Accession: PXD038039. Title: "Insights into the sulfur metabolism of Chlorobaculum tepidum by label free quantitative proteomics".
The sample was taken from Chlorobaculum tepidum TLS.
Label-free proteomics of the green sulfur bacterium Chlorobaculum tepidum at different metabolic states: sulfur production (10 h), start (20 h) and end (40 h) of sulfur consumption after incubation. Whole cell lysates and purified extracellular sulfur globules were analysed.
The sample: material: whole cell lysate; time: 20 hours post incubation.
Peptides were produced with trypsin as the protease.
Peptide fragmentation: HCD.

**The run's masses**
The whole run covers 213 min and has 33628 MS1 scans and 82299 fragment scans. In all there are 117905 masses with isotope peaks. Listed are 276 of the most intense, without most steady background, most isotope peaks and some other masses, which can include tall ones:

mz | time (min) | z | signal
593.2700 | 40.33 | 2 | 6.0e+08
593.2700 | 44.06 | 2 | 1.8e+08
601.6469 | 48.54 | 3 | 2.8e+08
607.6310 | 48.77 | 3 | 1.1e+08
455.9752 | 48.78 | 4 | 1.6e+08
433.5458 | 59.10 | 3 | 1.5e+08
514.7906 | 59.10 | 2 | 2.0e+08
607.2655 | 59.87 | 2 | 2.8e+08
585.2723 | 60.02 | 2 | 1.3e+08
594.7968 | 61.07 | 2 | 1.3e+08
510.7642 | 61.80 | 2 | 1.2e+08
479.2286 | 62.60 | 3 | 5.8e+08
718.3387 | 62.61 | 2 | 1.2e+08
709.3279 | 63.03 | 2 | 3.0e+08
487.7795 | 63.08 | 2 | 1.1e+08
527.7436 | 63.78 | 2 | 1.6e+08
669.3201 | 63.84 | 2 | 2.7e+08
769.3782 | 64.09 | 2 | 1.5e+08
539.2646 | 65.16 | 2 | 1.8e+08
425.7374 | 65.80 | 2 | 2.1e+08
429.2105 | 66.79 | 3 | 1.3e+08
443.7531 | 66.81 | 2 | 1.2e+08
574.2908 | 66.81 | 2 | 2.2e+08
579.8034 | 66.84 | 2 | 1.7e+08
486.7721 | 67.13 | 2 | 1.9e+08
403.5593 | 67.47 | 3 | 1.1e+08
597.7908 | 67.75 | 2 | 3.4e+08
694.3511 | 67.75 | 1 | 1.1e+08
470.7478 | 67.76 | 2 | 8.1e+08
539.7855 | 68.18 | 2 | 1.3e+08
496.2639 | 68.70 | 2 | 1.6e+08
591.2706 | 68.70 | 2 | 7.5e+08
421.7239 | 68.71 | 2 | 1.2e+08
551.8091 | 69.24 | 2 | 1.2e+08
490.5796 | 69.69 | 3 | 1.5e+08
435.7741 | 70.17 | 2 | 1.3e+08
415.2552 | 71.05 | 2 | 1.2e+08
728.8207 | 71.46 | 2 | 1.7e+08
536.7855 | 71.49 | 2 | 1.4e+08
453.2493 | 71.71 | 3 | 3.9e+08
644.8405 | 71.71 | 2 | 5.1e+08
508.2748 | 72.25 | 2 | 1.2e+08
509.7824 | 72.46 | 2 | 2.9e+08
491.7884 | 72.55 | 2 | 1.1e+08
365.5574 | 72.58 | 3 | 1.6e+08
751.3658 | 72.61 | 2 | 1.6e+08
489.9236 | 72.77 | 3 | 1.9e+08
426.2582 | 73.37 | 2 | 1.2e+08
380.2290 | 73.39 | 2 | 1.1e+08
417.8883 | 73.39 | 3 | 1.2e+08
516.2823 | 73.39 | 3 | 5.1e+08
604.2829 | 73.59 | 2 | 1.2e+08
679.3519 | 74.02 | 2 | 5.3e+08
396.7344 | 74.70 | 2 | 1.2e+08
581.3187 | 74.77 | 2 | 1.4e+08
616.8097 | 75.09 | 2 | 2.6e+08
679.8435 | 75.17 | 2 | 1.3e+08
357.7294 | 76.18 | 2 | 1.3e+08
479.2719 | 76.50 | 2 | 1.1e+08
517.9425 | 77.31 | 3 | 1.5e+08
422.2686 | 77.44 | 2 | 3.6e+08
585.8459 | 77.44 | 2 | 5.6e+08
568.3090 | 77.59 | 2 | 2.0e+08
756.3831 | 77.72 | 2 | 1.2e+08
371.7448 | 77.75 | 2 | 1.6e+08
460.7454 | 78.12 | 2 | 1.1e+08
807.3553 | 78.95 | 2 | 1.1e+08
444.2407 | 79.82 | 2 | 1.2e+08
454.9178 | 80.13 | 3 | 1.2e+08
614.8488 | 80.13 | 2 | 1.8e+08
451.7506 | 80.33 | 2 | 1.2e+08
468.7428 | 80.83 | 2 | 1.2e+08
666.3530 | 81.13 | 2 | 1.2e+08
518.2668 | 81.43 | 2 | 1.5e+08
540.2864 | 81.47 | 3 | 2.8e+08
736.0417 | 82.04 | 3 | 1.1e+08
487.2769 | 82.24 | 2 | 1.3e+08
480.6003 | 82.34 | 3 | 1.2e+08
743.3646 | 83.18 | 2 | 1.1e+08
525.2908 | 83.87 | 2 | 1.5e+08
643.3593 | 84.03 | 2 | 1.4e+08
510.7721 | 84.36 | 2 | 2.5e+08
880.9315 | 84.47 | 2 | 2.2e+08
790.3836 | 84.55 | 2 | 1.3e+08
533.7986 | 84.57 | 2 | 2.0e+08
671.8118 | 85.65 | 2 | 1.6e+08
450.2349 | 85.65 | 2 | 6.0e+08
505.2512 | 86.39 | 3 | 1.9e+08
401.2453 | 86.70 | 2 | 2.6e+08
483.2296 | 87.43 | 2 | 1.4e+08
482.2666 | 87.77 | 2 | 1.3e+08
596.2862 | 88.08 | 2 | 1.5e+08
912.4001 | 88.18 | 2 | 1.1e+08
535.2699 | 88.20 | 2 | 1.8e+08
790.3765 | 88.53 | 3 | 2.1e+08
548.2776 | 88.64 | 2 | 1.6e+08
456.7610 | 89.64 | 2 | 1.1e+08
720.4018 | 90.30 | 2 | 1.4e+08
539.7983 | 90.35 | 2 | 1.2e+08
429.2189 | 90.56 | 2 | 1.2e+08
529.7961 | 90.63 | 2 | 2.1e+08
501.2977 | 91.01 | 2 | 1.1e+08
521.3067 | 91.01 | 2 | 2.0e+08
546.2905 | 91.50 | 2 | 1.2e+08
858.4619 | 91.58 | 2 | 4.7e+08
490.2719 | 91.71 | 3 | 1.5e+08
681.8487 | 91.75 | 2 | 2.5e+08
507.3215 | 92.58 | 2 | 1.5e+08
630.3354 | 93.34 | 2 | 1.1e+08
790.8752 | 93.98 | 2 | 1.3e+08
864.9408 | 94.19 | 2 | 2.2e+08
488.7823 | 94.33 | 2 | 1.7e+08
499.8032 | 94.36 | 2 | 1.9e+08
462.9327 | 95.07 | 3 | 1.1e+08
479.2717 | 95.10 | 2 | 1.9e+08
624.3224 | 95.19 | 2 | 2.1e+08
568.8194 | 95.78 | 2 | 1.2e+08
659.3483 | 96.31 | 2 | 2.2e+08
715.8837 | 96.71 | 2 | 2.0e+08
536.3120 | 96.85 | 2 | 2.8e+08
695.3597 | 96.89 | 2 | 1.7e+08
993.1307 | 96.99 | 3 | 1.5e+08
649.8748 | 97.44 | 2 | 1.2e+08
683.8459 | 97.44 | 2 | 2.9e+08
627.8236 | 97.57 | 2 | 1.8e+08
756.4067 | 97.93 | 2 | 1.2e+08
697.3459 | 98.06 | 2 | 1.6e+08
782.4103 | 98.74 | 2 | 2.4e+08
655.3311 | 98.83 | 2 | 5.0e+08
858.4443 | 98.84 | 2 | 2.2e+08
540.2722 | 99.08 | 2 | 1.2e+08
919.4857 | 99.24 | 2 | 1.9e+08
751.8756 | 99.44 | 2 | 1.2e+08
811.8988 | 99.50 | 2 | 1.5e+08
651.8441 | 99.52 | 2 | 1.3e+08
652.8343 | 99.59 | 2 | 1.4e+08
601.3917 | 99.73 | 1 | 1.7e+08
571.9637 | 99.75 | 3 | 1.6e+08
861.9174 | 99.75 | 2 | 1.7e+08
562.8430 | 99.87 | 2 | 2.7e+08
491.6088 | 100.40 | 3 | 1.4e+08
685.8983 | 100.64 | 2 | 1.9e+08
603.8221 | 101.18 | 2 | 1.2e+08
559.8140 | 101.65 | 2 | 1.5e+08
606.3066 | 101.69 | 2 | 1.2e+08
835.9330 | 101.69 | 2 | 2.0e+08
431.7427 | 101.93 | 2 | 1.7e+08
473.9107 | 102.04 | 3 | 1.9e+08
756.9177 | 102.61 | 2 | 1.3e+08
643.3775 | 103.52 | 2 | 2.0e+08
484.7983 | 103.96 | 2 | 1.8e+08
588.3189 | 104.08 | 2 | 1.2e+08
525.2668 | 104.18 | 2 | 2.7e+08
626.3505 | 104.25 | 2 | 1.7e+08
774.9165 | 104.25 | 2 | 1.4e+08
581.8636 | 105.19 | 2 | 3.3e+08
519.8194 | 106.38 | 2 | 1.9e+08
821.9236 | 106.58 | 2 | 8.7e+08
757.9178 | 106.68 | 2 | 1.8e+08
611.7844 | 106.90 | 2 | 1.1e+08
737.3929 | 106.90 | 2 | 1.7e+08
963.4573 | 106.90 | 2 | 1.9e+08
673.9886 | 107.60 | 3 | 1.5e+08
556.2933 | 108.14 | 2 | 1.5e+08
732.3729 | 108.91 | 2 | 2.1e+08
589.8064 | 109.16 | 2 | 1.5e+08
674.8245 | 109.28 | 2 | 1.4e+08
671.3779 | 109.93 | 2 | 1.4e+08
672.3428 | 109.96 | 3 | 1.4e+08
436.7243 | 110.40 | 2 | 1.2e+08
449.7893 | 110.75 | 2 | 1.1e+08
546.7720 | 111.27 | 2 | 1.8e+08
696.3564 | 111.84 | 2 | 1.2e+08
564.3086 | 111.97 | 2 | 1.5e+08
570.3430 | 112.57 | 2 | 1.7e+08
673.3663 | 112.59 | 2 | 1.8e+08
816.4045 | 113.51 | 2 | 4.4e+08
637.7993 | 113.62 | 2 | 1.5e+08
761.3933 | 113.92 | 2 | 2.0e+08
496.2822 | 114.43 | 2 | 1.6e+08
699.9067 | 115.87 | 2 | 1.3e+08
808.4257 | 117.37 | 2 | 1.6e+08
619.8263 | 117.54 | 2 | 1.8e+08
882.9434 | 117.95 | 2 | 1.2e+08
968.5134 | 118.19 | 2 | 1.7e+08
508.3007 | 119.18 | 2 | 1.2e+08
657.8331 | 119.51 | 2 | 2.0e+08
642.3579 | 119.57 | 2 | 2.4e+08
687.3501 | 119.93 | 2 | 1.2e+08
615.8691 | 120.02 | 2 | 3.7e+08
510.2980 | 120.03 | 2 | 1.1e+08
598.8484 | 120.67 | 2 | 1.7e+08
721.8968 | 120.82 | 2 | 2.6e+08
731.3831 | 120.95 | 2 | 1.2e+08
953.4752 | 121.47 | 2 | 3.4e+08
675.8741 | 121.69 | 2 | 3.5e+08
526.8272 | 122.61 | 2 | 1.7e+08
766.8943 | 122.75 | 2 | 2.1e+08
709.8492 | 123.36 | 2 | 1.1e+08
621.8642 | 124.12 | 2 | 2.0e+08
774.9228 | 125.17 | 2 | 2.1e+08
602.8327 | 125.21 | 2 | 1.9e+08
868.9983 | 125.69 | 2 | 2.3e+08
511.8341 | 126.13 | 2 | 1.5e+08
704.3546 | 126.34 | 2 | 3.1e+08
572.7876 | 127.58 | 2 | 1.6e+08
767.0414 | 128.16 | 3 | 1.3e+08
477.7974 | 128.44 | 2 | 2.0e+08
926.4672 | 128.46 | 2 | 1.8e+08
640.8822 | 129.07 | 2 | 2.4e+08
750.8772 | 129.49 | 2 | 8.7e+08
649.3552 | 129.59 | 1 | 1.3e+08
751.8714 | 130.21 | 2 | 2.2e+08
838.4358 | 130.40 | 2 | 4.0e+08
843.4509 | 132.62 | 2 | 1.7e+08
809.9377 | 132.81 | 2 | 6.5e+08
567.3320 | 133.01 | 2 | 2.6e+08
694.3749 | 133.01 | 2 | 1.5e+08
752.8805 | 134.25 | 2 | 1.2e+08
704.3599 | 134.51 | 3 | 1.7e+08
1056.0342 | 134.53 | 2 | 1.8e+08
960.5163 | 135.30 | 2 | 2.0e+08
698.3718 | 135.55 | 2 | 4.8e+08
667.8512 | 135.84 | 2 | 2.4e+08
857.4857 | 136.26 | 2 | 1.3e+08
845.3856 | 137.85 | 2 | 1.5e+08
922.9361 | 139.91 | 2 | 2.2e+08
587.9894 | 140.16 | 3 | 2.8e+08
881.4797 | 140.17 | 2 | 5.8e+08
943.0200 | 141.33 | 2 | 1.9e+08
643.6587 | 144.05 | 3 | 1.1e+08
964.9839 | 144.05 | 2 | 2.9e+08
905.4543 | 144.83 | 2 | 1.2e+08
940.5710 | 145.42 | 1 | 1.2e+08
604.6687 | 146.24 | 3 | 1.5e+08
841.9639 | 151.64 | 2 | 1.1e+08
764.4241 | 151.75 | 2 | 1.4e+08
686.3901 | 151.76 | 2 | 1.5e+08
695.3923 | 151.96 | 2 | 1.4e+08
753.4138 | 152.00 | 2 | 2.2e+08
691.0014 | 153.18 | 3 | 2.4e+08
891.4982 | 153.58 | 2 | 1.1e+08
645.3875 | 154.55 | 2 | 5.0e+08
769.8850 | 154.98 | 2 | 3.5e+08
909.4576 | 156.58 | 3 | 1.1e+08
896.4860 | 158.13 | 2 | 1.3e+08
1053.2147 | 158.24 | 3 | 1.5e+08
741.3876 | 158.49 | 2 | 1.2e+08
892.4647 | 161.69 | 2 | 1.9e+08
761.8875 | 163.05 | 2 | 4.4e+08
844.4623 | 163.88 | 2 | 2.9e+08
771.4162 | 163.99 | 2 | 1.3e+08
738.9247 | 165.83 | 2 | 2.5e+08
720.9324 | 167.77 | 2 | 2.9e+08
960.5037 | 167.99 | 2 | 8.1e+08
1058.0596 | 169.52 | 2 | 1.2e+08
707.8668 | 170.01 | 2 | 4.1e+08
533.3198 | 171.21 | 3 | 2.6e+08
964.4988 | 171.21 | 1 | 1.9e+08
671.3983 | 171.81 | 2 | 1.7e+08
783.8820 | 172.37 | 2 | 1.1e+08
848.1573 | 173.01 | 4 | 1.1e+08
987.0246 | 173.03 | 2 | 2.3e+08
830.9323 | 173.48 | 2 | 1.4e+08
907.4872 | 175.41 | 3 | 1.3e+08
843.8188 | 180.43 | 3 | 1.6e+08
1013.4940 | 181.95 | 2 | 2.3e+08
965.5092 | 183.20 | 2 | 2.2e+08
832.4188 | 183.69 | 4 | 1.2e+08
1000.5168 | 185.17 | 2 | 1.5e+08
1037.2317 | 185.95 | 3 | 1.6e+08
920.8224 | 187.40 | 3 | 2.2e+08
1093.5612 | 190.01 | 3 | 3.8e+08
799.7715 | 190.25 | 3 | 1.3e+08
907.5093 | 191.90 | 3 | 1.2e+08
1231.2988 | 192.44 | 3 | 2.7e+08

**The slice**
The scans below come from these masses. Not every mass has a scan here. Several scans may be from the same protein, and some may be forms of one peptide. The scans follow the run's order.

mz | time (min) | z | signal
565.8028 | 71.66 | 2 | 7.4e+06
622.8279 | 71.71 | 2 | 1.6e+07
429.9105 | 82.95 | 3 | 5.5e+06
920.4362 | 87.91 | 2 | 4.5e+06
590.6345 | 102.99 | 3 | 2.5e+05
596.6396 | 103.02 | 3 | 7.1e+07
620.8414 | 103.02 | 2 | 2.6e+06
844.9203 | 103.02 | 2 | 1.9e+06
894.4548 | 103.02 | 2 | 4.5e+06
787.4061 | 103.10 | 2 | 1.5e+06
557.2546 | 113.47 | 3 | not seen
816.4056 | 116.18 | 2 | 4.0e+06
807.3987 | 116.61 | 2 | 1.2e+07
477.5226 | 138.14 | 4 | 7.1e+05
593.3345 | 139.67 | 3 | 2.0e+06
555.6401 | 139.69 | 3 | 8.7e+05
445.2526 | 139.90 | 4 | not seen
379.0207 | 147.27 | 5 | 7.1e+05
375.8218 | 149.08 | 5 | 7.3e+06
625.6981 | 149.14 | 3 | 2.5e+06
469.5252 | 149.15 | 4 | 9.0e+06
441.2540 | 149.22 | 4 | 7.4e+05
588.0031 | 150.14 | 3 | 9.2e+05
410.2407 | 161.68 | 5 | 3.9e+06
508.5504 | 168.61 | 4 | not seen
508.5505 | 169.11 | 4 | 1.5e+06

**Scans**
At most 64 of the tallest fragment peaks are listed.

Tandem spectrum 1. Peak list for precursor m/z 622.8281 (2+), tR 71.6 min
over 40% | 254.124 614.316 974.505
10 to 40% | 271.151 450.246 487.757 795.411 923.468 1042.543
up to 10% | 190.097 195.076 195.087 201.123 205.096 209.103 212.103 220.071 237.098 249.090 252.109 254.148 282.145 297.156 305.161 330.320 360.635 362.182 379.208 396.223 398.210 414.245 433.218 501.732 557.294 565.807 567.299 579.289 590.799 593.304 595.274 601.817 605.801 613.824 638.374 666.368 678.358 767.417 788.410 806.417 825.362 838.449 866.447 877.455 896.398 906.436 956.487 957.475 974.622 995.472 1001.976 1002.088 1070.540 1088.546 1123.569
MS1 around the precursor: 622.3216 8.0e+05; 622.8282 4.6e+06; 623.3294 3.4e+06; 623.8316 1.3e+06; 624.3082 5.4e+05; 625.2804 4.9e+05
Peptide: NRPAQVEAGFR (prob. 99%)
Interpreted peaks: [(974.505, "y9"), (614.316, "prec-NH3++"), (254.124, "b2-NH3"), (271.151, "b2"), (450.246, "y4"), (795.411, "b7"), (923.468, "b9"), (1042.543, "a10"), (487.757, "y9++"), (613.824, "prec-H2O++"), (806.417, "y7"), (579.289, "y5"), (678.358, "y6"), (877.455, "y8"), (1070.540, "b10"), (767.417, "a7"), (297.156, "internal PAQ"), (666.368, "b6"), (567.299, "b5"), (362.182, "y3-NH3"), (557.294, "y10-NH3++"), (866.447, "b8"), (565.807, "y10++"), (957.475, "y9-NH3"), (305.161, "y2-NH3"), (838.449, "a8"), (433.218, "y4-NH3"), (379.208, "y3"), (638.374, "a6"), (906.436, "b9-NH3"), (398.210, "b7++"), (956.487, "y9-H2O"), (396.223, "internal PAQV"), (788.410, "y7-H2O"), (205.096, "internal GF")]

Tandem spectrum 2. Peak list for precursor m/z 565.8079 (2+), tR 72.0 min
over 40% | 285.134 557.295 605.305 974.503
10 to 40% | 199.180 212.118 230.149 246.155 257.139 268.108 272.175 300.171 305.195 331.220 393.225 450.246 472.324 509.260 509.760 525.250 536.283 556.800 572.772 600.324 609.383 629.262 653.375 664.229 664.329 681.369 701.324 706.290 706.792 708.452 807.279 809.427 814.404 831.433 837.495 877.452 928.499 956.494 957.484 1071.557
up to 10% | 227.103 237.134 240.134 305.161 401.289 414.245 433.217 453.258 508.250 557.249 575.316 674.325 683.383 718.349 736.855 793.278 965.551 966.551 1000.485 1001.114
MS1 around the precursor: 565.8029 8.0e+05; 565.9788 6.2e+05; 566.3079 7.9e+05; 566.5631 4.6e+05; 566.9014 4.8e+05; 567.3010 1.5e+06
Against scan 1, the neutral mass is about 114.04 Da lighter. The peaks in common include scan 1's y4, y8 and y9. Shifted by that mass: scan 1's b5 to 453.258 (b4 here), b7 to 681.369 (b6 here), b9 to 809.427 (b8 here), b10 to 956.494 (b9 here).
Peptide: RPAQVEAGFR (prob. 99%)
Interpreted peaks: [(557.295, "prec-NH3++"), (974.503, "y9"), (556.800, "prec-H2O++"), (450.246, "y4"), (681.369, "b6"), (809.427, "b8"), (928.499, "a9"), (956.494, "b9"), (877.452, "y8"), (653.375, "a6"), (957.484, "y9-NH3"), (453.258, "b4"), (305.161, "y2-NH3"), (237.134, "b2-NH3"), (433.217, "y4-NH3")]

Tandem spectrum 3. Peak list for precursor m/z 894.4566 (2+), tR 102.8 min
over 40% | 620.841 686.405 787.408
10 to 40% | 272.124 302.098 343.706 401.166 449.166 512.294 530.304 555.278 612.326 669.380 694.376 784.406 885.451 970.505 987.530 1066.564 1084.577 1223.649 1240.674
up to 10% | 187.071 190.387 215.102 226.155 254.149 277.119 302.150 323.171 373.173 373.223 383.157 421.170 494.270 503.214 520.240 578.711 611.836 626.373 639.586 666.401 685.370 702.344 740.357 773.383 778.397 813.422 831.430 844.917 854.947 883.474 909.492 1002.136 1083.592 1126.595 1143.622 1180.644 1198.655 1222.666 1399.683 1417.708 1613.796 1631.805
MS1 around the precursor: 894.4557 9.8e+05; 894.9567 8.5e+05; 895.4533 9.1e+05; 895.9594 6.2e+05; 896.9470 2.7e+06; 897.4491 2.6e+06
Peptide: VDGEFPGVSVDAGGGLRR (prob. 99%)
Interpreted peaks: [(787.408, "y16++"), (620.841, "y13++"), (686.405, "y7"), (1223.649, "y13-NH3"), (694.376, "y14++"), (970.505, "y10-NH3"), (1240.674, "y13"), (669.380, "y7-NH3"), (302.098, "internal DGE"), (401.166, "b4"), (555.278, "internal PGVSVD"), (784.406, "y8-NH3"), (272.124, "b3"), (885.451, "prec-H2O++"), (612.326, "y13-NH3++"), (987.530, "y10"), (449.166, "internal DGEF"), (215.102, "b2"), (187.071, "internal GE"), (254.149, "internal PGV"), (883.474, "y9-NH3"), (373.173, "a4"), (1126.595, "y12-NH3"), (844.917, "y17++"), (1143.622, "y12"), (778.397, "y16-H2O++"), (1613.796, "b17"), (611.836, "y13-H2O++"), (302.150, "internal FPG"), (1222.666, "y13-H2O"), (685.370, "y14-H2O++"), (494.270, "y10++"), (277.119, "internal EF"), (383.157, "b4-H2O")]

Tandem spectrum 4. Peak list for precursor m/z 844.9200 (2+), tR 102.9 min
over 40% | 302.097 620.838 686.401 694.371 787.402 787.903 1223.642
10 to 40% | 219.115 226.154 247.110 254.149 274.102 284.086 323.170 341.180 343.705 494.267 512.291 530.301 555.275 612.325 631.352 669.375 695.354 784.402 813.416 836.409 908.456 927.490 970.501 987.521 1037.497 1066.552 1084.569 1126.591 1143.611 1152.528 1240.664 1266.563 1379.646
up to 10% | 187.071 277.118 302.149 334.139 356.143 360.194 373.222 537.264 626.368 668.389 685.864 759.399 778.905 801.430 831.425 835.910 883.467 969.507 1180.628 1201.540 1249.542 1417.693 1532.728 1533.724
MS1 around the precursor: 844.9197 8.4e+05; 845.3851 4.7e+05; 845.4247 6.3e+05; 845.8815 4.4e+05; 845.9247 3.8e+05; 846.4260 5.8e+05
Relative to scan 3, the neutral mass is about 99.07 Da lighter. The two peak together, so the shorter may have broken off the longer in the ion source. The peaks in common include that scan's y7, y10, y10++, y12, y13, y13++, y14++ and y16++. Moved by the same mass: that scan's b4 to 302.097 (b3 here).
Peptide: DGEFPGVSVDAGGGLRR (prob. 90%)
Interpreted peaks: [(787.903, "y16++ 13C"), (302.097, "b3"), (787.402, "y16++"), (620.838, "y13++"), (686.401, "y7"), (694.371, "y14++"), (1223.642, "y13-NH3"), (970.501, "y10-NH3"), (555.275, "internal PGVSVD"), (987.521, "y10"), (669.375, "y7-NH3"), (612.325, "y13-NH3++"), (1240.664, "y13"), (254.149, "internal PGV"), (784.402, "y8-NH3"), (836.409, "prec-NH3++"), (1126.591, "y12-NH3"), (274.102, "a3"), (341.180, "internal PGVS"), (494.267, "y10++"), (284.086, "b3-H2O"), (1143.611, "y12"), (883.467, "y9-NH3"), (835.910, "prec-H2O++"), (801.430, "y8"), (685.864, "y14-NH3++"), (969.507, "y10-H2O"), (302.149, "internal FPG"), (334.139, "internal GEF"), (277.118, "internal EF"), (187.071, "internal GE")]

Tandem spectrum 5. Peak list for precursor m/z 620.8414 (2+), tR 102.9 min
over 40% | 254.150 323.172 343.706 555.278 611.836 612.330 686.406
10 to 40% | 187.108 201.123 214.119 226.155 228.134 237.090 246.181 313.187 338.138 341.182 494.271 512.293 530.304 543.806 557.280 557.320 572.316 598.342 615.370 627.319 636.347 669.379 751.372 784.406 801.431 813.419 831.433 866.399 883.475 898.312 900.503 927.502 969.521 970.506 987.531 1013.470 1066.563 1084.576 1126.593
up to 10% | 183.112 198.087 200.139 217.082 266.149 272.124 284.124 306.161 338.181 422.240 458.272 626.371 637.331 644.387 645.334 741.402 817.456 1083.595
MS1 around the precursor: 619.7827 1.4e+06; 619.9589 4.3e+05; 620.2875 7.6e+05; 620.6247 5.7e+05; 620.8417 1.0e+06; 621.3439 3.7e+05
Compared with scan 4, this peptide measures about 448.16 Da lighter. The two peak together, so the shorter may have broken off the longer in the ion source. The peaks in common include scan 4's y7, y8, y10 and y10++.
Peptide: PGVSVDAGGGLRR (prob. 99%)
Interpreted peaks: [(686.406, "y7"), (612.330, "prec-NH3++"), (343.706, "y7++"), (555.278, "b6"), (611.836, "prec-H2O++"), (323.172, "b4-H2O"), (254.150, "b3"), (784.406, "y8-NH3"), (970.506, "y10-NH3"), (987.531, "y10"), (1066.563, "b12"), (669.379, "y7-NH3"), (801.431, "y8"), (341.182, "b4"), (572.316, "y12++"), (1126.593, "y12-NH3"), (598.342, "y6-NH3"), (226.155, "a3"), (494.271, "y10++"), (883.475, "y9-NH3"), (900.503, "y9"), (969.521, "y10-H2O"), (543.806, "y11++"), (615.370, "y6"), (313.187, "a4"), (228.134, "internal GGL"), (187.108, "internal VS"), (422.240, "b5-H2O")]

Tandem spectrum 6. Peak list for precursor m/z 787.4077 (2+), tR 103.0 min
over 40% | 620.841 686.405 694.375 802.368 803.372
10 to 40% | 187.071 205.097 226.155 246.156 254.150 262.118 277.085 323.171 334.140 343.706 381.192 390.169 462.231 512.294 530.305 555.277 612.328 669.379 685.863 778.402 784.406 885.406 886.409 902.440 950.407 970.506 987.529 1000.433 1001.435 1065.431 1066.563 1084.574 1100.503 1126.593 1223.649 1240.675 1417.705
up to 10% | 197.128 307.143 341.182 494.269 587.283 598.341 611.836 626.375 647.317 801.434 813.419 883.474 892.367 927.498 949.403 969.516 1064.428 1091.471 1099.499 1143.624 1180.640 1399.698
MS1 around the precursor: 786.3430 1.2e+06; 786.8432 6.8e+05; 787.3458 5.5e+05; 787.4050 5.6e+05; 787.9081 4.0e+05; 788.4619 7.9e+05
Against scan 4, this peptide measures about 115.02 Da lighter. Recurring here: scan 4's y7, y8, y10, y10++, y12, y13, y13++ and y14++. Moved by the same mass: that scan's b3 to 187.071 (b2 here).
Peptide: GEFPGVSVDAGGGLRR (prob. 90%)
Interpreted peaks: [(620.841, "y13++"), (686.405, "y7"), (694.375, "y14++"), (1223.649, "y13-NH3"), (555.277, "internal PGVSVD"), (970.506, "y10-NH3"), (612.328, "y13-NH3++"), (987.529, "y10"), (187.071, "b2"), (1240.675, "y13"), (669.379, "y7-NH3"), (784.406, "y8-NH3"), (254.150, "internal PGV"), (1126.593, "y12-NH3"), (778.402, "prec-H2O++"), (334.140, "b3"), (685.863, "y14-NH3++"), (969.516, "y10-H2O"), (598.341, "y6-NH3"), (801.434, "y8"), (341.182, "internal PGVS"), (611.836, "y13-H2O++"), (587.283, "b6"), (1399.698, "b15"), (1143.624, "y12"), (883.474, "y9-NH3"), (494.269, "y10++")]

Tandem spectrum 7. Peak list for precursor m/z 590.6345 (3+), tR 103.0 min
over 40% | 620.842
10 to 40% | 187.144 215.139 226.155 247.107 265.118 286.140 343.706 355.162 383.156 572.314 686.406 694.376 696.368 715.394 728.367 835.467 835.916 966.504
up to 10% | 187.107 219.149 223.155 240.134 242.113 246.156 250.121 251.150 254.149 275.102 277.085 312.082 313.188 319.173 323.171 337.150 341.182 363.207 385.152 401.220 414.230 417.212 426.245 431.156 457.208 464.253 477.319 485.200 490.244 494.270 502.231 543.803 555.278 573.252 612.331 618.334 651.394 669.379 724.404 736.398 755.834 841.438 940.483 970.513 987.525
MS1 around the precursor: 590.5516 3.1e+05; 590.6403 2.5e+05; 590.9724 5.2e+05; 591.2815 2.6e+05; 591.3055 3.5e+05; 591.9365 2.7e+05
Peptide: VD[Dehydrated]GEFPGVSVDAGGGLRR (prob. 25%); or VDGE[Dehydrated]FPGVSVDAGGGLRR (prob. 10%); or another sequence or form (prob. 65%)
Same sequence; the site is what is uncertain.
Interpreted peaks for the first candidate: [(620.842, "y13++"), (694.376, "y14++"), (572.314, "y12++"), (355.162, "a4"), (835.916, "y17++"), (686.406, "y7"), (343.706, "y7++"), (286.140, "internal VDA"), (383.156, "b4"), (612.331, "y13-NH3++"), (187.107, "internal VS"), (494.270, "y10++"), (555.278, "internal PGVSVD"), (341.182, "internal PGVS"), (543.803, "y11++"), (970.513, "y10-NH3"), (254.149, "internal PGV"), (987.525, "y10"), (401.220, "y8++"), (431.156, "internal D[Dehydrated]GEF"), (669.379, "y7-NH3")]

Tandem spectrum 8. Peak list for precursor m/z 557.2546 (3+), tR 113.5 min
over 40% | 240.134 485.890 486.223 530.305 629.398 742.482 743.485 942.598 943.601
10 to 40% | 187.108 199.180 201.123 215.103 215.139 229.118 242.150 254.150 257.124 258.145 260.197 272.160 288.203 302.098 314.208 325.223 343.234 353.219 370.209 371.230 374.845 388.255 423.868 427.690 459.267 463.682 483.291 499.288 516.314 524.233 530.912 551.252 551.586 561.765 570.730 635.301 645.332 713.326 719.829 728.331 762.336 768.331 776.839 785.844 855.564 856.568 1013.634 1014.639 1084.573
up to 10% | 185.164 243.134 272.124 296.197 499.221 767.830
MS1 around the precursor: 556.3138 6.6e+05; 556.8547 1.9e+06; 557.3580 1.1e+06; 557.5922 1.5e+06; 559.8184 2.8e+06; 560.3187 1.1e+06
Compared with scan 3, the neutral mass is about 118.16 Da lighter. Shared peaks include that scan's b2 and b3. Shifted by that mass, divided by the ion's charge: that scan's y16++ to 728.331 (y15++ here), y17++ to 785.844 (y16++ here).
Peptide: VDGEFPGVSVDAGGGLR and a calcium ion in place of two protons (+37.947 Da), position not fixed by the fragments (prob. 90%)
Interpreted peaks: [(530.305, "y6"), (486.223, "y15+++ 13C"), (485.890, "y15+++"), (728.331, "y15++"), (776.839, "y16-H2O++"), (785.844, "y16++"), (459.267, "y5"), (645.332, "y7"), (524.233, "y16+++"), (1084.573, "y12"), (254.150, "internal PGV"), (187.108, "a2"), (215.103, "b2"), (288.203, "y2"), (551.252, "prec-H2O+++"), (272.124, "b3")]

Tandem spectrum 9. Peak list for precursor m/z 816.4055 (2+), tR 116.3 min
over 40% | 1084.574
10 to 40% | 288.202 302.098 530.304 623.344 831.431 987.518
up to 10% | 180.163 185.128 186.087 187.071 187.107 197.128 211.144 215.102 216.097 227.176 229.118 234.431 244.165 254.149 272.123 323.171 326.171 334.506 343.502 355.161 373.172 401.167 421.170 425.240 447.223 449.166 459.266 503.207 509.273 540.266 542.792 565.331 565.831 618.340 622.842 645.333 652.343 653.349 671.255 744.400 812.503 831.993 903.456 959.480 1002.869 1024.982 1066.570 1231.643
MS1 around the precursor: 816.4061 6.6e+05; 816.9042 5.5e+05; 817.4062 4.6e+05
Against scan 8, the neutral mass is about 37.95 Da lighter. Shared peaks include that scan's b2, b3, y2, y5, y6, y7 and y12.
Peptide: VDGEFPGVSVDAGGGLR (prob. 99%)
Interpreted peaks: [(1084.574, "y12"), (831.431, "y9"), (530.304, "y6"), (302.098, "internal DGE"), (987.518, "y11"), (288.202, "y2"), (272.123, "b3"), (1231.643, "y13"), (744.400, "y8"), (645.333, "y7"), (215.102, "b2"), (373.172, "a4"), (187.071, "internal GE"), (1066.570, "y12-H2O"), (542.792, "y12++"), (254.149, "internal PGV"), (449.166, "internal DGEF"), (401.167, "b4"), (459.266, "y5"), (187.107, "a2"), (186.087, "internal AGG")]

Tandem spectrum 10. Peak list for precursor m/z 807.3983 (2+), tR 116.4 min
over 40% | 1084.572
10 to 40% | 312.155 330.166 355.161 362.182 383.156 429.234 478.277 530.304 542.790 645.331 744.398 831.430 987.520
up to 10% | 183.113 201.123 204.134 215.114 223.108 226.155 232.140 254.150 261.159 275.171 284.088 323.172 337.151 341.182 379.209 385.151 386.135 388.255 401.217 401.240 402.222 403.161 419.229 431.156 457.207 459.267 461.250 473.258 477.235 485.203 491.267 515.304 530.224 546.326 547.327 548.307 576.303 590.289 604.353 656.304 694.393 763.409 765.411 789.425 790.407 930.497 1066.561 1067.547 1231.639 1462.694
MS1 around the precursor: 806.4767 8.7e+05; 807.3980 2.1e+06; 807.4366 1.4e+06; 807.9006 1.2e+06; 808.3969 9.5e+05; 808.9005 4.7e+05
Against scan 9, this peptide measures about 18.01 Da lighter. Recurring here: scan 9's y6, y7, y8, y9, y11, y12, y12++ and y13. Shifted by that mass: scan 9's b4 to 383.156.
Peptide: VD[Dehydrated]GEFPGVSVDAGGGLR (prob. 60%); or VDGE[Dehydrated]FPGVSVDAGGGLR (prob. 30%); or another sequence or form (prob. 10%)
Same sequence; the site is what is uncertain.
Interpreted peaks for the first candidate: [(1084.572, "y12"), (831.430, "y9"), (530.304, "y6"), (987.520, "y11"), (355.161, "a4"), (542.790, "y12++"), (645.331, "y7"), (383.156, "b4"), (744.398, "y8"), (1231.639, "y13"), (254.150, "internal PGV"), (930.497, "y10"), (431.156, "internal D[Dehydrated]GEF"), (1066.561, "y12-H2O"), (459.267, "y5"), (1067.547, "y12-NH3"), (401.217, "internal FPGV"), (284.088, "internal D[Dehydrated]GE"), (530.224, "b5"), (341.182, "internal PGVS")]

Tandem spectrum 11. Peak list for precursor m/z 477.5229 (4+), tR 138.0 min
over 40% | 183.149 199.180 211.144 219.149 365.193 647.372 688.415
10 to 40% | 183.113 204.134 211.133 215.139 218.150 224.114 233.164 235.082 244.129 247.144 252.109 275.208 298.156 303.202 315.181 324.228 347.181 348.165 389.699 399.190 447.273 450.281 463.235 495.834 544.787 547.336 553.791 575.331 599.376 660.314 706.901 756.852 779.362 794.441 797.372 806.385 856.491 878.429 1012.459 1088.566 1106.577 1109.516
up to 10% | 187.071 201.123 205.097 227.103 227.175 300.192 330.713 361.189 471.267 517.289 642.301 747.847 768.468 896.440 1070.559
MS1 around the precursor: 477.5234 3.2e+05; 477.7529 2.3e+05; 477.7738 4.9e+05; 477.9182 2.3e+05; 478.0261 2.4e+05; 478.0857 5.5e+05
Peptide: ILNHPLIPLVHH[Oxidation]GM[Oxidation]VGK (prob. 75%); or another sequence or form (prob. 25%)
Interpreted peaks: [(688.415, "b6"), (365.193, "internal LNH"), (199.180, "a2"), (575.331, "b5"), (204.134, "y2"), (324.228, "internal PLI"), (1106.577, "y10"), (399.190, "y7++"), (553.791, "y10++"), (303.202, "y3"), (660.314, "y6"), (797.372, "y7"), (447.273, "internal PLVH"), (547.336, "b10-NH3++"), (227.175, "b2"), (896.440, "y8")]

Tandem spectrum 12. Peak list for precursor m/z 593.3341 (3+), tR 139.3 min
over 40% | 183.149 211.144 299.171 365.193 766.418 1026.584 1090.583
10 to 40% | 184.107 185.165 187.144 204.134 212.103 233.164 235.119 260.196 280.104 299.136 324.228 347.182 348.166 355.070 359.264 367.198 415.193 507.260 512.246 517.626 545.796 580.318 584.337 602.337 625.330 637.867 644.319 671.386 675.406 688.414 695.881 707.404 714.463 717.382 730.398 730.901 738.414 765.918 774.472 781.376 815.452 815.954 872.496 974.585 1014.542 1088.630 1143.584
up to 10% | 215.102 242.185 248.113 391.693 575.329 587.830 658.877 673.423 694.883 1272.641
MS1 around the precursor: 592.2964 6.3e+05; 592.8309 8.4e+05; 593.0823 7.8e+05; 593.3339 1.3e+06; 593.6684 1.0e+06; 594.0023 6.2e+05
Peptide: LNHPLIPLVHHGM[Oxidation]VGK (prob. 99%)
Interpreted peaks: [(365.193, "b3"), (1090.583, "y10"), (1026.584, "y10-CH4SO"), (707.404, "y13++"), (545.796, "y10++"), (347.182, "b3-H2O"), (781.376, "y7"), (644.319, "y6"), (507.260, "y5"), (580.318, "y6-CH4SO"), (688.414, "b6"), (204.134, "y2"), (717.382, "y7-CH4SO"), (324.228, "internal PLI"), (602.337, "y11++"), (517.626, "y14+++"), (671.386, "b6-NH3"), (675.406, "y13-CH4SO++"), (348.166, "b3-NH3"), (658.877, "y12++"), (575.329, "b5")]

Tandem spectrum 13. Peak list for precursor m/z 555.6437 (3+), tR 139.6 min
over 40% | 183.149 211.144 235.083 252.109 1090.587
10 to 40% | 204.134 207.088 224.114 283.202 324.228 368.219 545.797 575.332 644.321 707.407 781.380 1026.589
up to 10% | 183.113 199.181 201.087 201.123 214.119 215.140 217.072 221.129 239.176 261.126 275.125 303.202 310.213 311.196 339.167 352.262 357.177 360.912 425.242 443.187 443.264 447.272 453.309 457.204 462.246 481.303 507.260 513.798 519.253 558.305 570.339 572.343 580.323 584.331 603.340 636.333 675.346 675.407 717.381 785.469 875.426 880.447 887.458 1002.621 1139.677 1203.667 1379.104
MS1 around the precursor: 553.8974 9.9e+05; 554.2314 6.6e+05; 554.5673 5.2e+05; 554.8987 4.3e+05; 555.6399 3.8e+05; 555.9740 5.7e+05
Relative to scan 12, the neutral mass is about 113.07 Da lighter. The two peak together, so the shorter may have broken off the longer in the ion source. Recurring here: that scan's y2, y5, y6, y7, y10, y10++ and y13++. Moved by the same mass: scan 12's b5 to 462.246 (b4 here), b6 to 575.332 (b5 here).
Peptide: NHPLIPLVHHGM[Oxidation]VGK (prob. 90%)
Interpreted peaks: [(211.144, "internal PL"), (252.109, "b2"), (235.083, "b2-NH3"), (183.149, "internal PL-CO"), (1090.587, "y10"), (1026.589, "y10-CH4SO"), (545.797, "y10++"), (224.114, "a2"), (644.321, "y6"), (707.407, "y13++"), (324.228, "internal PLI"), (781.380, "y7"), (575.332, "b5"), (204.134, "y2"), (513.798, "y10-CH4SO++"), (507.260, "y5"), (580.323, "y6-CH4SO"), (584.331, "internal PLVHH"), (558.305, "b5-NH3"), (675.407, "y13-CH4SO++"), (717.381, "y7-CH4SO"), (880.447, "y8"), (462.246, "b4"), (303.202, "y3"), (447.272, "internal PLVH"), (443.264, "y5-CH4SO"), (310.213, "internal PLV"), (1139.677, "y11-CH4SO"), (1203.667, "y11"), (275.125, "internal HH"), (785.469, "b7")]

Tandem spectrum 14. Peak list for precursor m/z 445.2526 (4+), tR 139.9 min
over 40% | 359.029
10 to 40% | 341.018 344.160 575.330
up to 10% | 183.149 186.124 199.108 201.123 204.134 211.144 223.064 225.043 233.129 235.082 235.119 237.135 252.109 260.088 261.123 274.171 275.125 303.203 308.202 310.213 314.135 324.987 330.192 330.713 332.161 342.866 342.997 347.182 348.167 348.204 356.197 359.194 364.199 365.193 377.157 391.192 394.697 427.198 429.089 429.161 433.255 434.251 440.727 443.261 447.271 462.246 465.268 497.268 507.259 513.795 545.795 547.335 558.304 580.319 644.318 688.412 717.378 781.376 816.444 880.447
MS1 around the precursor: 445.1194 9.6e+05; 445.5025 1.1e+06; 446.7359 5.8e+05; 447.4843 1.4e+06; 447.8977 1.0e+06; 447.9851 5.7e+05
The same neutral mass as scan 12, at another charge. Shared peaks include that scan's b3, b5, b6, y2, y5, y6, y7 and y10++.
Peptide: LNHPLIPLVHHGM[Oxidation]VGK (prob. 99%)
Interpreted peaks: [(575.330, "b5"), (365.193, "b3"), (545.795, "y10++"), (644.318, "y6"), (204.134, "y2"), (462.246, "b4"), (547.335, "a5"), (513.795, "y10-CH4SO++"), (580.319, "y6-CH4SO"), (507.259, "y5"), (443.261, "y5-CH4SO"), (781.376, "y7"), (717.378, "y7-CH4SO"), (348.167, "b3-NH3"), (558.304, "b5-NH3"), (348.204, "internal HPL"), (391.192, "y7++"), (347.182, "b3-H2O"), (434.251, "a4"), (816.444, "b15++"), (303.203, "y3"), (880.447, "y8"), (447.271, "internal PLVH"), (359.194, "y7-CH4SO++"), (440.727, "y8++"), (364.199, "y10+++"), (497.268, "y9++"), (310.213, "internal PLV"), (688.412, "b6"), (465.268, "y9-CH4SO++"), (186.124, "y2-H2O")]

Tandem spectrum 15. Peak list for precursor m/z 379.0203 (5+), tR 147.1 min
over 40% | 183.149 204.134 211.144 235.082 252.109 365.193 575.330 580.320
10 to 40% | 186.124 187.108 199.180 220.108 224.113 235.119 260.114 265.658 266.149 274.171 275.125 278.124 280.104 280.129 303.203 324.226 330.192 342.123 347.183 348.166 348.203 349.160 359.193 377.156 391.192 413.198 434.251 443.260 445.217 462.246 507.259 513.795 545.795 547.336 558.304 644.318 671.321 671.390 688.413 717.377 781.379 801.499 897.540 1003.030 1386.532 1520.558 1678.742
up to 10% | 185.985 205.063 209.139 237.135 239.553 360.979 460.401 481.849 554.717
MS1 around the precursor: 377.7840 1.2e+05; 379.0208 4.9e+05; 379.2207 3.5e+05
Against scan 14, this peptide measures about 113.08 Da heavier. Recurring here: scan 14's y2, y3, y5, y6, y7, y7++ and y10++. Shifted by that mass: that scan's b4 to 575.330 (b5 here), b5 to 688.413 (b6 here), b6 to 801.499 (b7 here).
Peptide: ILNHPLIPLVHHGM[Oxidation]VGK (prob. 99%)
Interpreted peaks: [(365.193, "internal LNH"), (580.320, "y6-CH4SO"), (575.330, "b5"), (204.134, "y2"), (462.246, "internal LNHP"), (199.180, "a2"), (443.260, "y5-CH4SO"), (547.336, "b10-NH3++"), (644.318, "y6"), (359.193, "y7-CH4SO++"), (507.259, "y5"), (348.203, "internal HPL"), (303.203, "y3"), (688.413, "b6"), (545.795, "y10++"), (717.377, "y7-CH4SO"), (391.192, "y7++"), (513.795, "y10-CH4SO++"), (781.379, "y7"), (801.499, "b7"), (186.124, "y2-H2O"), (349.160, "internal NHP"), (342.123, "internal HGM[Oxidation]"), (324.226, "internal PLI"), (671.390, "b6-NH3"), (187.108, "y2-NH3"), (558.304, "b5-NH3")]

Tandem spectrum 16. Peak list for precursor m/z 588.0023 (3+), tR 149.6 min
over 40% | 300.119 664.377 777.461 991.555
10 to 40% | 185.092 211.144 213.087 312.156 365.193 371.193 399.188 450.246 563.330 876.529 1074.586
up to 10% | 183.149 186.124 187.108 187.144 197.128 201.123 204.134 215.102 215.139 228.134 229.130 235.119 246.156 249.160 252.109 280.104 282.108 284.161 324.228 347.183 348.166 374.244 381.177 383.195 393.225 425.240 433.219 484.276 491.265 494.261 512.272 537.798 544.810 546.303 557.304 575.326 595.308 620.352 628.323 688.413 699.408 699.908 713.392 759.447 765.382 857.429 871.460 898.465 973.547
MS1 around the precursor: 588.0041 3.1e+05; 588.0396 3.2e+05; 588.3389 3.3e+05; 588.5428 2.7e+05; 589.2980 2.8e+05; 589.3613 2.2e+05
Compared with scan 12, the neutral mass is about 16.00 Da lighter. Recurring here: that scan's b3, b5, b6 and y2. Shifted by that mass, divided by the ion's charge: scan 12's y5 to 491.265, y6 to 628.323, y7 to 765.382, y10 to 1074.586, y10++ to 537.798.
Peptide: LNHPLIPLVHHGMVGK (prob. 90%)
Interpreted peaks: [(1074.586, "y10"), (365.193, "b3"), (187.108, "y2-NH3"), (765.382, "y7"), (537.798, "y10++"), (628.323, "y6"), (204.134, "y2"), (347.183, "b3-H2O"), (491.265, "y5"), (699.908, "y13++ 13C"), (699.408, "y13++"), (688.413, "b6"), (228.134, "b2"), (383.195, "y7++"), (186.124, "y2-H2O"), (348.166, "b3-NH3"), (575.326, "b5")]

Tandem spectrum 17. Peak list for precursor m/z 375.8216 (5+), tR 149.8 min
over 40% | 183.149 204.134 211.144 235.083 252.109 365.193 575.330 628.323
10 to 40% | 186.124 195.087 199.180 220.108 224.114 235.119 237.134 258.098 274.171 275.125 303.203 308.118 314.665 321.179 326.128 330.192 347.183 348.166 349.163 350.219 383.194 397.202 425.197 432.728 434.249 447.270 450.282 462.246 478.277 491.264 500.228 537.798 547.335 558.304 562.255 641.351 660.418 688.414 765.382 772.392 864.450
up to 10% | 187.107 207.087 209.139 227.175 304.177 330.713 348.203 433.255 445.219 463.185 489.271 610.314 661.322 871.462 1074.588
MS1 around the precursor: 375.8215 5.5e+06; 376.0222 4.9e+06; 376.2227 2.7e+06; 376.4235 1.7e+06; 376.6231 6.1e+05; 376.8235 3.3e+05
Compared with scan 15, this peptide measures about 15.99 Da lighter. Shared peaks include scan 15's b5, b6, y2 and y3. Moved by the same mass, divided by the ion's charge: scan 15's y5 to 491.264, y6 to 628.323, y7 to 765.382, y7++ to 383.194, y10++ to 537.798.
Peptide: ILNHPLIPLVHHGMVGK (prob. 99%)
Interpreted peaks: [(204.134, "y2"), (365.193, "internal LNH"), (575.330, "b5"), (628.323, "y6"), (688.414, "b6"), (491.264, "y5"), (462.246, "internal LNHP"), (547.335, "a5"), (199.180, "a2"), (326.128, "internal HGM"), (303.203, "y3"), (765.382, "y7"), (383.194, "y7++"), (186.124, "y2-H2O"), (425.197, "internal HGMV"), (864.450, "y8"), (641.351, "internal PLVHHG"), (537.798, "y10++"), (558.304, "b5-NH3"), (349.163, "internal NHP"), (478.277, "b4"), (314.665, "y6++"), (660.418, "a6"), (350.219, "internal LVH"), (447.270, "internal PLVH"), (450.282, "a4"), (432.728, "y8++"), (227.175, "b2"), (489.271, "y9++"), (1074.588, "y10"), (348.203, "internal HPL"), (463.185, "internal HHGM"), (187.107, "y2-NH3")]

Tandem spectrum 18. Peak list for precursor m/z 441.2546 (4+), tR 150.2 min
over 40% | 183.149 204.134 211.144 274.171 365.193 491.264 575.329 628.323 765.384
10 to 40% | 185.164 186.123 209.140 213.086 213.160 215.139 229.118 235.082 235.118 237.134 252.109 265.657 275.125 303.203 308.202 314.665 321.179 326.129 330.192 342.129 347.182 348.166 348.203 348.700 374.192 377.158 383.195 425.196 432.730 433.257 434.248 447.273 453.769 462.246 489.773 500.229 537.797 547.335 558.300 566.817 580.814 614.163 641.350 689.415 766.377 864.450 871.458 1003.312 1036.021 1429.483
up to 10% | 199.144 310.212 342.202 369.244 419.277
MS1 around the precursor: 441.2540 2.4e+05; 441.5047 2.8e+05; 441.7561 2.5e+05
Same neutral mass as scan 16, in a different charge state. Recurring here: scan 16's b3, b5, y2, y5, y6, y7, y7++ and y10++.
Peptide: LNHPLIPLVHHGMVGK (prob. 99%)
Interpreted peaks: [(365.193, "b3"), (575.329, "b5"), (211.144, "internal PL"), (183.149, "internal PL-CO"), (628.323, "y6"), (204.134, "y2"), (491.264, "y5"), (765.384, "y7"), (383.195, "y7++"), (537.797, "y10++"), (462.246, "b4"), (864.450, "y8"), (252.109, "internal NH"), (348.166, "b3-NH3"), (237.134, "internal VH"), (314.665, "y6++"), (547.335, "a5"), (235.118, "internal HP"), (348.203, "internal HPL"), (303.203, "y3"), (447.273, "internal PLVH"), (186.123, "y2-H2O"), (275.125, "internal HH"), (326.129, "internal HGM"), (209.140, "internal VH-CO"), (432.730, "y8++"), (213.160, "internal LV"), (641.350, "internal PLVHHG"), (425.196, "internal HGMV"), (185.164, "internal LV-CO"), (347.182, "b3-H2O"), (558.300, "b5-NH3"), (434.248, "y4"), (374.192, "internal VHH"), (310.212, "internal PLV")]

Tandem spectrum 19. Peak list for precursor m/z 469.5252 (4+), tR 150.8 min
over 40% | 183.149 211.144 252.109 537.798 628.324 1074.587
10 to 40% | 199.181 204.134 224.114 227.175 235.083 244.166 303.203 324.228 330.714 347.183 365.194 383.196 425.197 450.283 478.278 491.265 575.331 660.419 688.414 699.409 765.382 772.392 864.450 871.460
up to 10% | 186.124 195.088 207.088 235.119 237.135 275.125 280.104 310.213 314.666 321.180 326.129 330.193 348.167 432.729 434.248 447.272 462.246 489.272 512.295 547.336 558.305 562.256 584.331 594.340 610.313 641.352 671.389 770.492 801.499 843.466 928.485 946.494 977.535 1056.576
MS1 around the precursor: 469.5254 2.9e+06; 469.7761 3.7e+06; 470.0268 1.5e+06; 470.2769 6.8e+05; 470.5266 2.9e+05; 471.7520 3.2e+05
The same neutral mass as scan 17, in a different charge state. Shared peaks include scan 17's y6++, y7, y7++, y8, y8++, y9++, y10 and y10++.
Peptide: ILNHPLIPLVHHGMVGK (prob. 99%)
Interpreted peaks: [(211.144, "internal PL"), (1074.587, "y10"), (183.149, "internal PL-CO"), (537.798, "y10++"), (628.324, "y6"), (252.109, "internal NH"), (688.414, "b6"), (765.382, "y7"), (204.134, "y2"), (199.181, "a2"), (365.194, "internal LNH"), (491.265, "y5"), (575.331, "b5"), (383.196, "y7++"), (864.450, "y8"), (324.228, "internal PLI"), (478.278, "b4"), (699.409, "y13++"), (303.203, "y3"), (450.283, "a4"), (224.114, "internal NH-CO"), (660.419, "a6"), (227.175, "b2"), (425.197, "internal HGMV"), (275.125, "internal HH"), (186.124, "y2-H2O"), (584.331, "internal PLVHH"), (977.535, "y9"), (447.272, "internal PLVH"), (314.666, "y6++"), (434.248, "y4"), (326.129, "internal HGM"), (235.119, "internal HP"), (310.213, "internal PLV"), (547.336, "a5"), (594.340, "y11++"), (671.389, "b6-NH3"), (801.499, "b7"), (432.729, "y8++"), (641.352, "internal PLVHHG"), (462.246, "internal LNHP"), (512.295, "y14+++"), (558.305, "b5-NH3"), (195.088, "internal HG"), (237.135, "internal VH"), (489.272, "y9++")]

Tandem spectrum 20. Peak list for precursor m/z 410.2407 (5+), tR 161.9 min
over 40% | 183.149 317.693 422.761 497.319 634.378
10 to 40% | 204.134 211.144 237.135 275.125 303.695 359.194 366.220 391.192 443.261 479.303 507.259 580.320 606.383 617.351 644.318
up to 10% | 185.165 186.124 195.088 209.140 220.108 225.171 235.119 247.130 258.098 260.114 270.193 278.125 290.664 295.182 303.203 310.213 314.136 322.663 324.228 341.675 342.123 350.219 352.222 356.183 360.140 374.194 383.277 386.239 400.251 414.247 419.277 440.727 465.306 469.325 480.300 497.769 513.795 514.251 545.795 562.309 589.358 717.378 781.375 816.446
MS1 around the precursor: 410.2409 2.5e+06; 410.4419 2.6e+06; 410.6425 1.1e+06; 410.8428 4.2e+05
Relative to scan 15, the neutral mass is about 156.10 Da heavier. Recurring here: scan 15's y2, y3, y5, y6, y7, y7++ and y10++.
Peptide: RILNHPLIPLVHHGM[Oxidation]VGK (prob. 99%)
Interpreted peaks: [(634.378, "b5"), (422.761, "b7++"), (497.319, "b4"), (183.149, "internal PL-CO"), (317.693, "b5++"), (211.144, "internal PL"), (606.383, "a5"), (479.303, "b8++"), (204.134, "y2"), (580.320, "y6-CH4SO"), (644.318, "y6"), (237.135, "internal VH"), (366.220, "b6++"), (391.192, "y7++"), (617.351, "b5-NH3"), (275.125, "internal HH"), (443.261, "y5-CH4SO"), (507.259, "y5"), (359.194, "y7-CH4SO++"), (303.203, "y3"), (469.325, "a4"), (186.124, "y2-H2O"), (717.378, "y7-CH4SO"), (781.375, "y7"), (195.088, "internal HG"), (209.140, "internal VH-CO"), (513.795, "y10-CH4SO++"), (440.727, "y8++"), (290.664, "y6-CH4SO++"), (322.663, "y6++"), (247.130, "internal HH-CO"), (270.193, "b2"), (545.795, "y10++"), (816.446, "y8-CH4SO"), (386.239, "y4-CH4SO"), (383.277, "b3"), (342.123, "internal HGM[Oxidation]"), (374.194, "internal VHH"), (352.222, "b9+++"), (350.219, "internal LVH"), (235.119, "internal HP"), (310.213, "internal PLV"), (324.228, "internal PLI"), (414.247, "b7-NH3++")]

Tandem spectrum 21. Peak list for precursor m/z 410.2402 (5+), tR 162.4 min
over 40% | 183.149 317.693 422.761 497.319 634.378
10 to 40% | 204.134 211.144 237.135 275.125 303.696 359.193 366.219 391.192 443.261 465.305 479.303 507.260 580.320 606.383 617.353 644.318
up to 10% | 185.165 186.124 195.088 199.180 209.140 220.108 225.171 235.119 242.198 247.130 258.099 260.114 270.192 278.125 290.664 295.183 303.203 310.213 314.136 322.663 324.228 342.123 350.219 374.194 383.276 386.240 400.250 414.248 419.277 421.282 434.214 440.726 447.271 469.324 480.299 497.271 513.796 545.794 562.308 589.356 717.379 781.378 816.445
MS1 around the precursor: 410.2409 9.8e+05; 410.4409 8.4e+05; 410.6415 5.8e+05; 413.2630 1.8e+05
The same precursor as scan 20. Shared peaks include that scan's y3, y5, y6, y6++, y7, y7++, y8++ and y10++.
Peptide: RILNHPLIPLVHHGM[Oxidation]VGK (prob. 99%)
Interpreted peaks: [(634.378, "b5"), (422.761, "b7++"), (183.149, "internal PL-CO"), (497.319, "b4"), (317.693, "b5++"), (211.144, "internal PL"), (606.383, "a5"), (580.320, "y6-CH4SO"), (479.303, "b8++"), (644.318, "y6"), (366.219, "b6++"), (204.134, "y2"), (237.135, "internal VH"), (391.192, "y7++"), (443.261, "y5-CH4SO"), (275.125, "internal HH"), (359.193, "y7-CH4SO++"), (617.353, "b5-NH3"), (507.260, "y5"), (717.379, "y7-CH4SO"), (303.203, "y3"), (513.796, "y10-CH4SO++"), (469.324, "a4"), (186.124, "y2-H2O"), (322.663, "y6++"), (324.228, "internal PLI"), (195.088, "internal HG"), (270.192, "b2"), (209.140, "internal VH-CO"), (440.726, "y8++"), (781.378, "y7"), (545.794, "y10++"), (414.248, "b7-NH3++"), (383.276, "b3"), (342.123, "internal HGM[Oxidation]"), (350.219, "internal LVH"), (310.213, "internal PLV"), (421.282, "internal PLIP"), (497.271, "y9++"), (447.271, "internal PLVH"), (235.119, "internal HP"), (242.198, "a2"), (290.664, "y6-CH4SO++"), (374.194, "internal VHH"), (247.130, "internal HH-CO"), (386.240, "y4-CH4SO"), (816.445, "y8-CH4SO")]

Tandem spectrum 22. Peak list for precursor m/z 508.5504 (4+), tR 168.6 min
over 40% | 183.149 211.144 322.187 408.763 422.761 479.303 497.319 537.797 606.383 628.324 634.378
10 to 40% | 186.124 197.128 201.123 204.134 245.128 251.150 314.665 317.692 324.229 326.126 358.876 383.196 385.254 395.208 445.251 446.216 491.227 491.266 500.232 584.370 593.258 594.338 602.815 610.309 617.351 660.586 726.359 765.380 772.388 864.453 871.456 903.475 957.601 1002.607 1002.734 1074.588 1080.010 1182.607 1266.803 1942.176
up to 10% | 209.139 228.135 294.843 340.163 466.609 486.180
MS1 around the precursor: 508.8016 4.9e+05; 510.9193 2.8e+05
Relative to scan 21, this peptide measures about 15.99 Da lighter. Shared peaks include scan 21's b4, b5, b5++, b7++, b8++ and y2. Moved by the same mass, divided by the ion's charge: scan 21's y5 to 491.266, y6 to 628.324, y6++ to 314.665, y7 to 765.380, y7++ to 383.196.
Peptide: RILNHPLIPLVHHGMVGK (prob. 99%)
Interpreted peaks: [(634.378, "b5"), (211.144, "internal PL"), (497.319, "b4"), (183.149, "internal PL-CO"), (606.383, "a5"), (479.303, "b8++"), (422.761, "b7++"), (537.797, "y10++"), (628.324, "y6"), (1074.588, "y10"), (491.266, "y5"), (317.692, "b5++"), (765.380, "y7"), (204.134, "y2"), (617.351, "b5-NH3"), (594.338, "y11++"), (957.601, "b8"), (584.370, "b10++"), (864.453, "y8"), (314.665, "y6++"), (324.229, "internal PLI"), (186.124, "y2-H2O"), (1266.803, "b11"), (383.196, "y7++"), (326.126, "internal HGM"), (466.609, "y13+++"), (228.135, "internal LN")]

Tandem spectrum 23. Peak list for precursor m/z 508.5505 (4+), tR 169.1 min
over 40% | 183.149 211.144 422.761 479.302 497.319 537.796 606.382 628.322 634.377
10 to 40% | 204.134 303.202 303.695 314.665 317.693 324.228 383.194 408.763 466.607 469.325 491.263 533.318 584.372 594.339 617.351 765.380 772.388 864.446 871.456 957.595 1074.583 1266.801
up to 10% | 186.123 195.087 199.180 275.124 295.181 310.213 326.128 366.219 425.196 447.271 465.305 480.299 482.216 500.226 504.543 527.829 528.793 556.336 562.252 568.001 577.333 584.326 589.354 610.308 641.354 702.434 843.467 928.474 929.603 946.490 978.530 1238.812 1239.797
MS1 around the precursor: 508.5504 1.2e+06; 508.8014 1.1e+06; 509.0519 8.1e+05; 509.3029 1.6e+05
The same precursor as scan 22. Recurring here: scan 22's y6++, y7, y7++, y8, y10, y10++, y11++ and y13+++.
Peptide: RILNHPLIPLVHHGMVGK (prob. 99%)
Interpreted peaks: [(634.377, "b5"), (211.144, "internal PL"), (497.319, "b4"), (183.149, "internal PL-CO"), (537.796, "y10++"), (479.302, "b8++"), (606.382, "a5"), (422.761, "b7++"), (628.322, "y6"), (1074.583, "y10"), (204.134, "y2"), (317.693, "b5++"), (491.263, "y5"), (765.380, "y7"), (957.595, "b8"), (314.665, "y6++"), (594.339, "y11++"), (617.351, "b5-NH3"), (533.318, "b14+++"), (324.228, "internal PLI"), (1266.801, "b11"), (584.372, "b10++"), (383.194, "y7++"), (303.202, "y3"), (469.325, "a4"), (864.446, "y8"), (466.607, "y13+++"), (326.128, "internal HGM"), (186.123, "y2-H2O"), (310.213, "internal PLV"), (527.829, "b9++"), (425.196, "internal HGMV"), (195.087, "internal HG"), (447.271, "internal PLVH"), (366.219, "b6++"), (929.603, "a8"), (275.124, "internal HH"), (641.354, "internal PLVHHG"), (1238.812, "a11"), (584.326, "internal PLVHH"), (702.434, "b12++")]

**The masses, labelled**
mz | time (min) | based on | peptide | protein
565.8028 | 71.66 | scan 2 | RPAQVEAGFR | fmoA
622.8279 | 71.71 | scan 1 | NRPAQVEAGFR | fmoA
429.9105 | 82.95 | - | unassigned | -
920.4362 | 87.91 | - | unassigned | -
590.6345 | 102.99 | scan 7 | VD[Dehydrated]GEFPGVSVDAGGGLRR (only a guess) | fmoA, if the peptide is right
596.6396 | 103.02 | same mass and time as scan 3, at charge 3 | VDGEFPGVSVDAGGGLRR | fmoA
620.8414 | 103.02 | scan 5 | PGVSVDAGGGLRR | fmoA
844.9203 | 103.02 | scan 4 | DGEFPGVSVDAGGGLRR | fmoA
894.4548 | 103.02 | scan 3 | VDGEFPGVSVDAGGGLRR | fmoA
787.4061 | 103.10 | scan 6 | GEFPGVSVDAGGGLRR | fmoA
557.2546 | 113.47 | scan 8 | VDGEFPGVSVDAGGGLR with a calcium ion in place of two protons (+37.947 Da); the site is not settled | fmoA
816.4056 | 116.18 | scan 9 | VDGEFPGVSVDAGGGLR | fmoA
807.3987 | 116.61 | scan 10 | VD[Dehydrated]GEFPGVSVDAGGGLR (site uncertain) | fmoA
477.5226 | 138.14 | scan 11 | ILNHPLIPLVHH[Oxidation]GM[Oxidation]VGK (uncertain) | fmoA, if the peptide is right
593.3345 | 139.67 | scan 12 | LNHPLIPLVHHGM[Oxidation]VGK | fmoA
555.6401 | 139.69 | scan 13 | NHPLIPLVHHGM[Oxidation]VGK | fmoA
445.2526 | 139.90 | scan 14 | LNHPLIPLVHHGM[Oxidation]VGK | fmoA
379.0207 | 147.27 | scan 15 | ILNHPLIPLVHHGM[Oxidation]VGK | fmoA
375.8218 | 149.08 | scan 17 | ILNHPLIPLVHHGMVGK | fmoA
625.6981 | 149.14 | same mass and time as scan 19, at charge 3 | ILNHPLIPLVHHGMVGK | fmoA
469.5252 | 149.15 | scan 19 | ILNHPLIPLVHHGMVGK | fmoA
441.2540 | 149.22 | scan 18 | LNHPLIPLVHHGMVGK | fmoA
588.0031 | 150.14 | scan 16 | LNHPLIPLVHHGMVGK | fmoA
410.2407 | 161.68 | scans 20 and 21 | RILNHPLIPLVHHGM[Oxidation]VGK | fmoA
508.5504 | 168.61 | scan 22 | RILNHPLIPLVHHGMVGK | fmoA
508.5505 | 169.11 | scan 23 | RILNHPLIPLVHHGMVGK | fmoA

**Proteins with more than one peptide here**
- Scans 1, 2, 3, 4, 5, 6, 8, 9, 10, 12, 13, 14, 15, 16, 17, 18, 19, 20, 21, 22 and 23: 11 peptides of Bacteriochlorophyll a protein (fmoA, Q46393). These scans cover residues 249-259 and 269-303 of its 366 residues. Scans 7 and 11 may belong here too.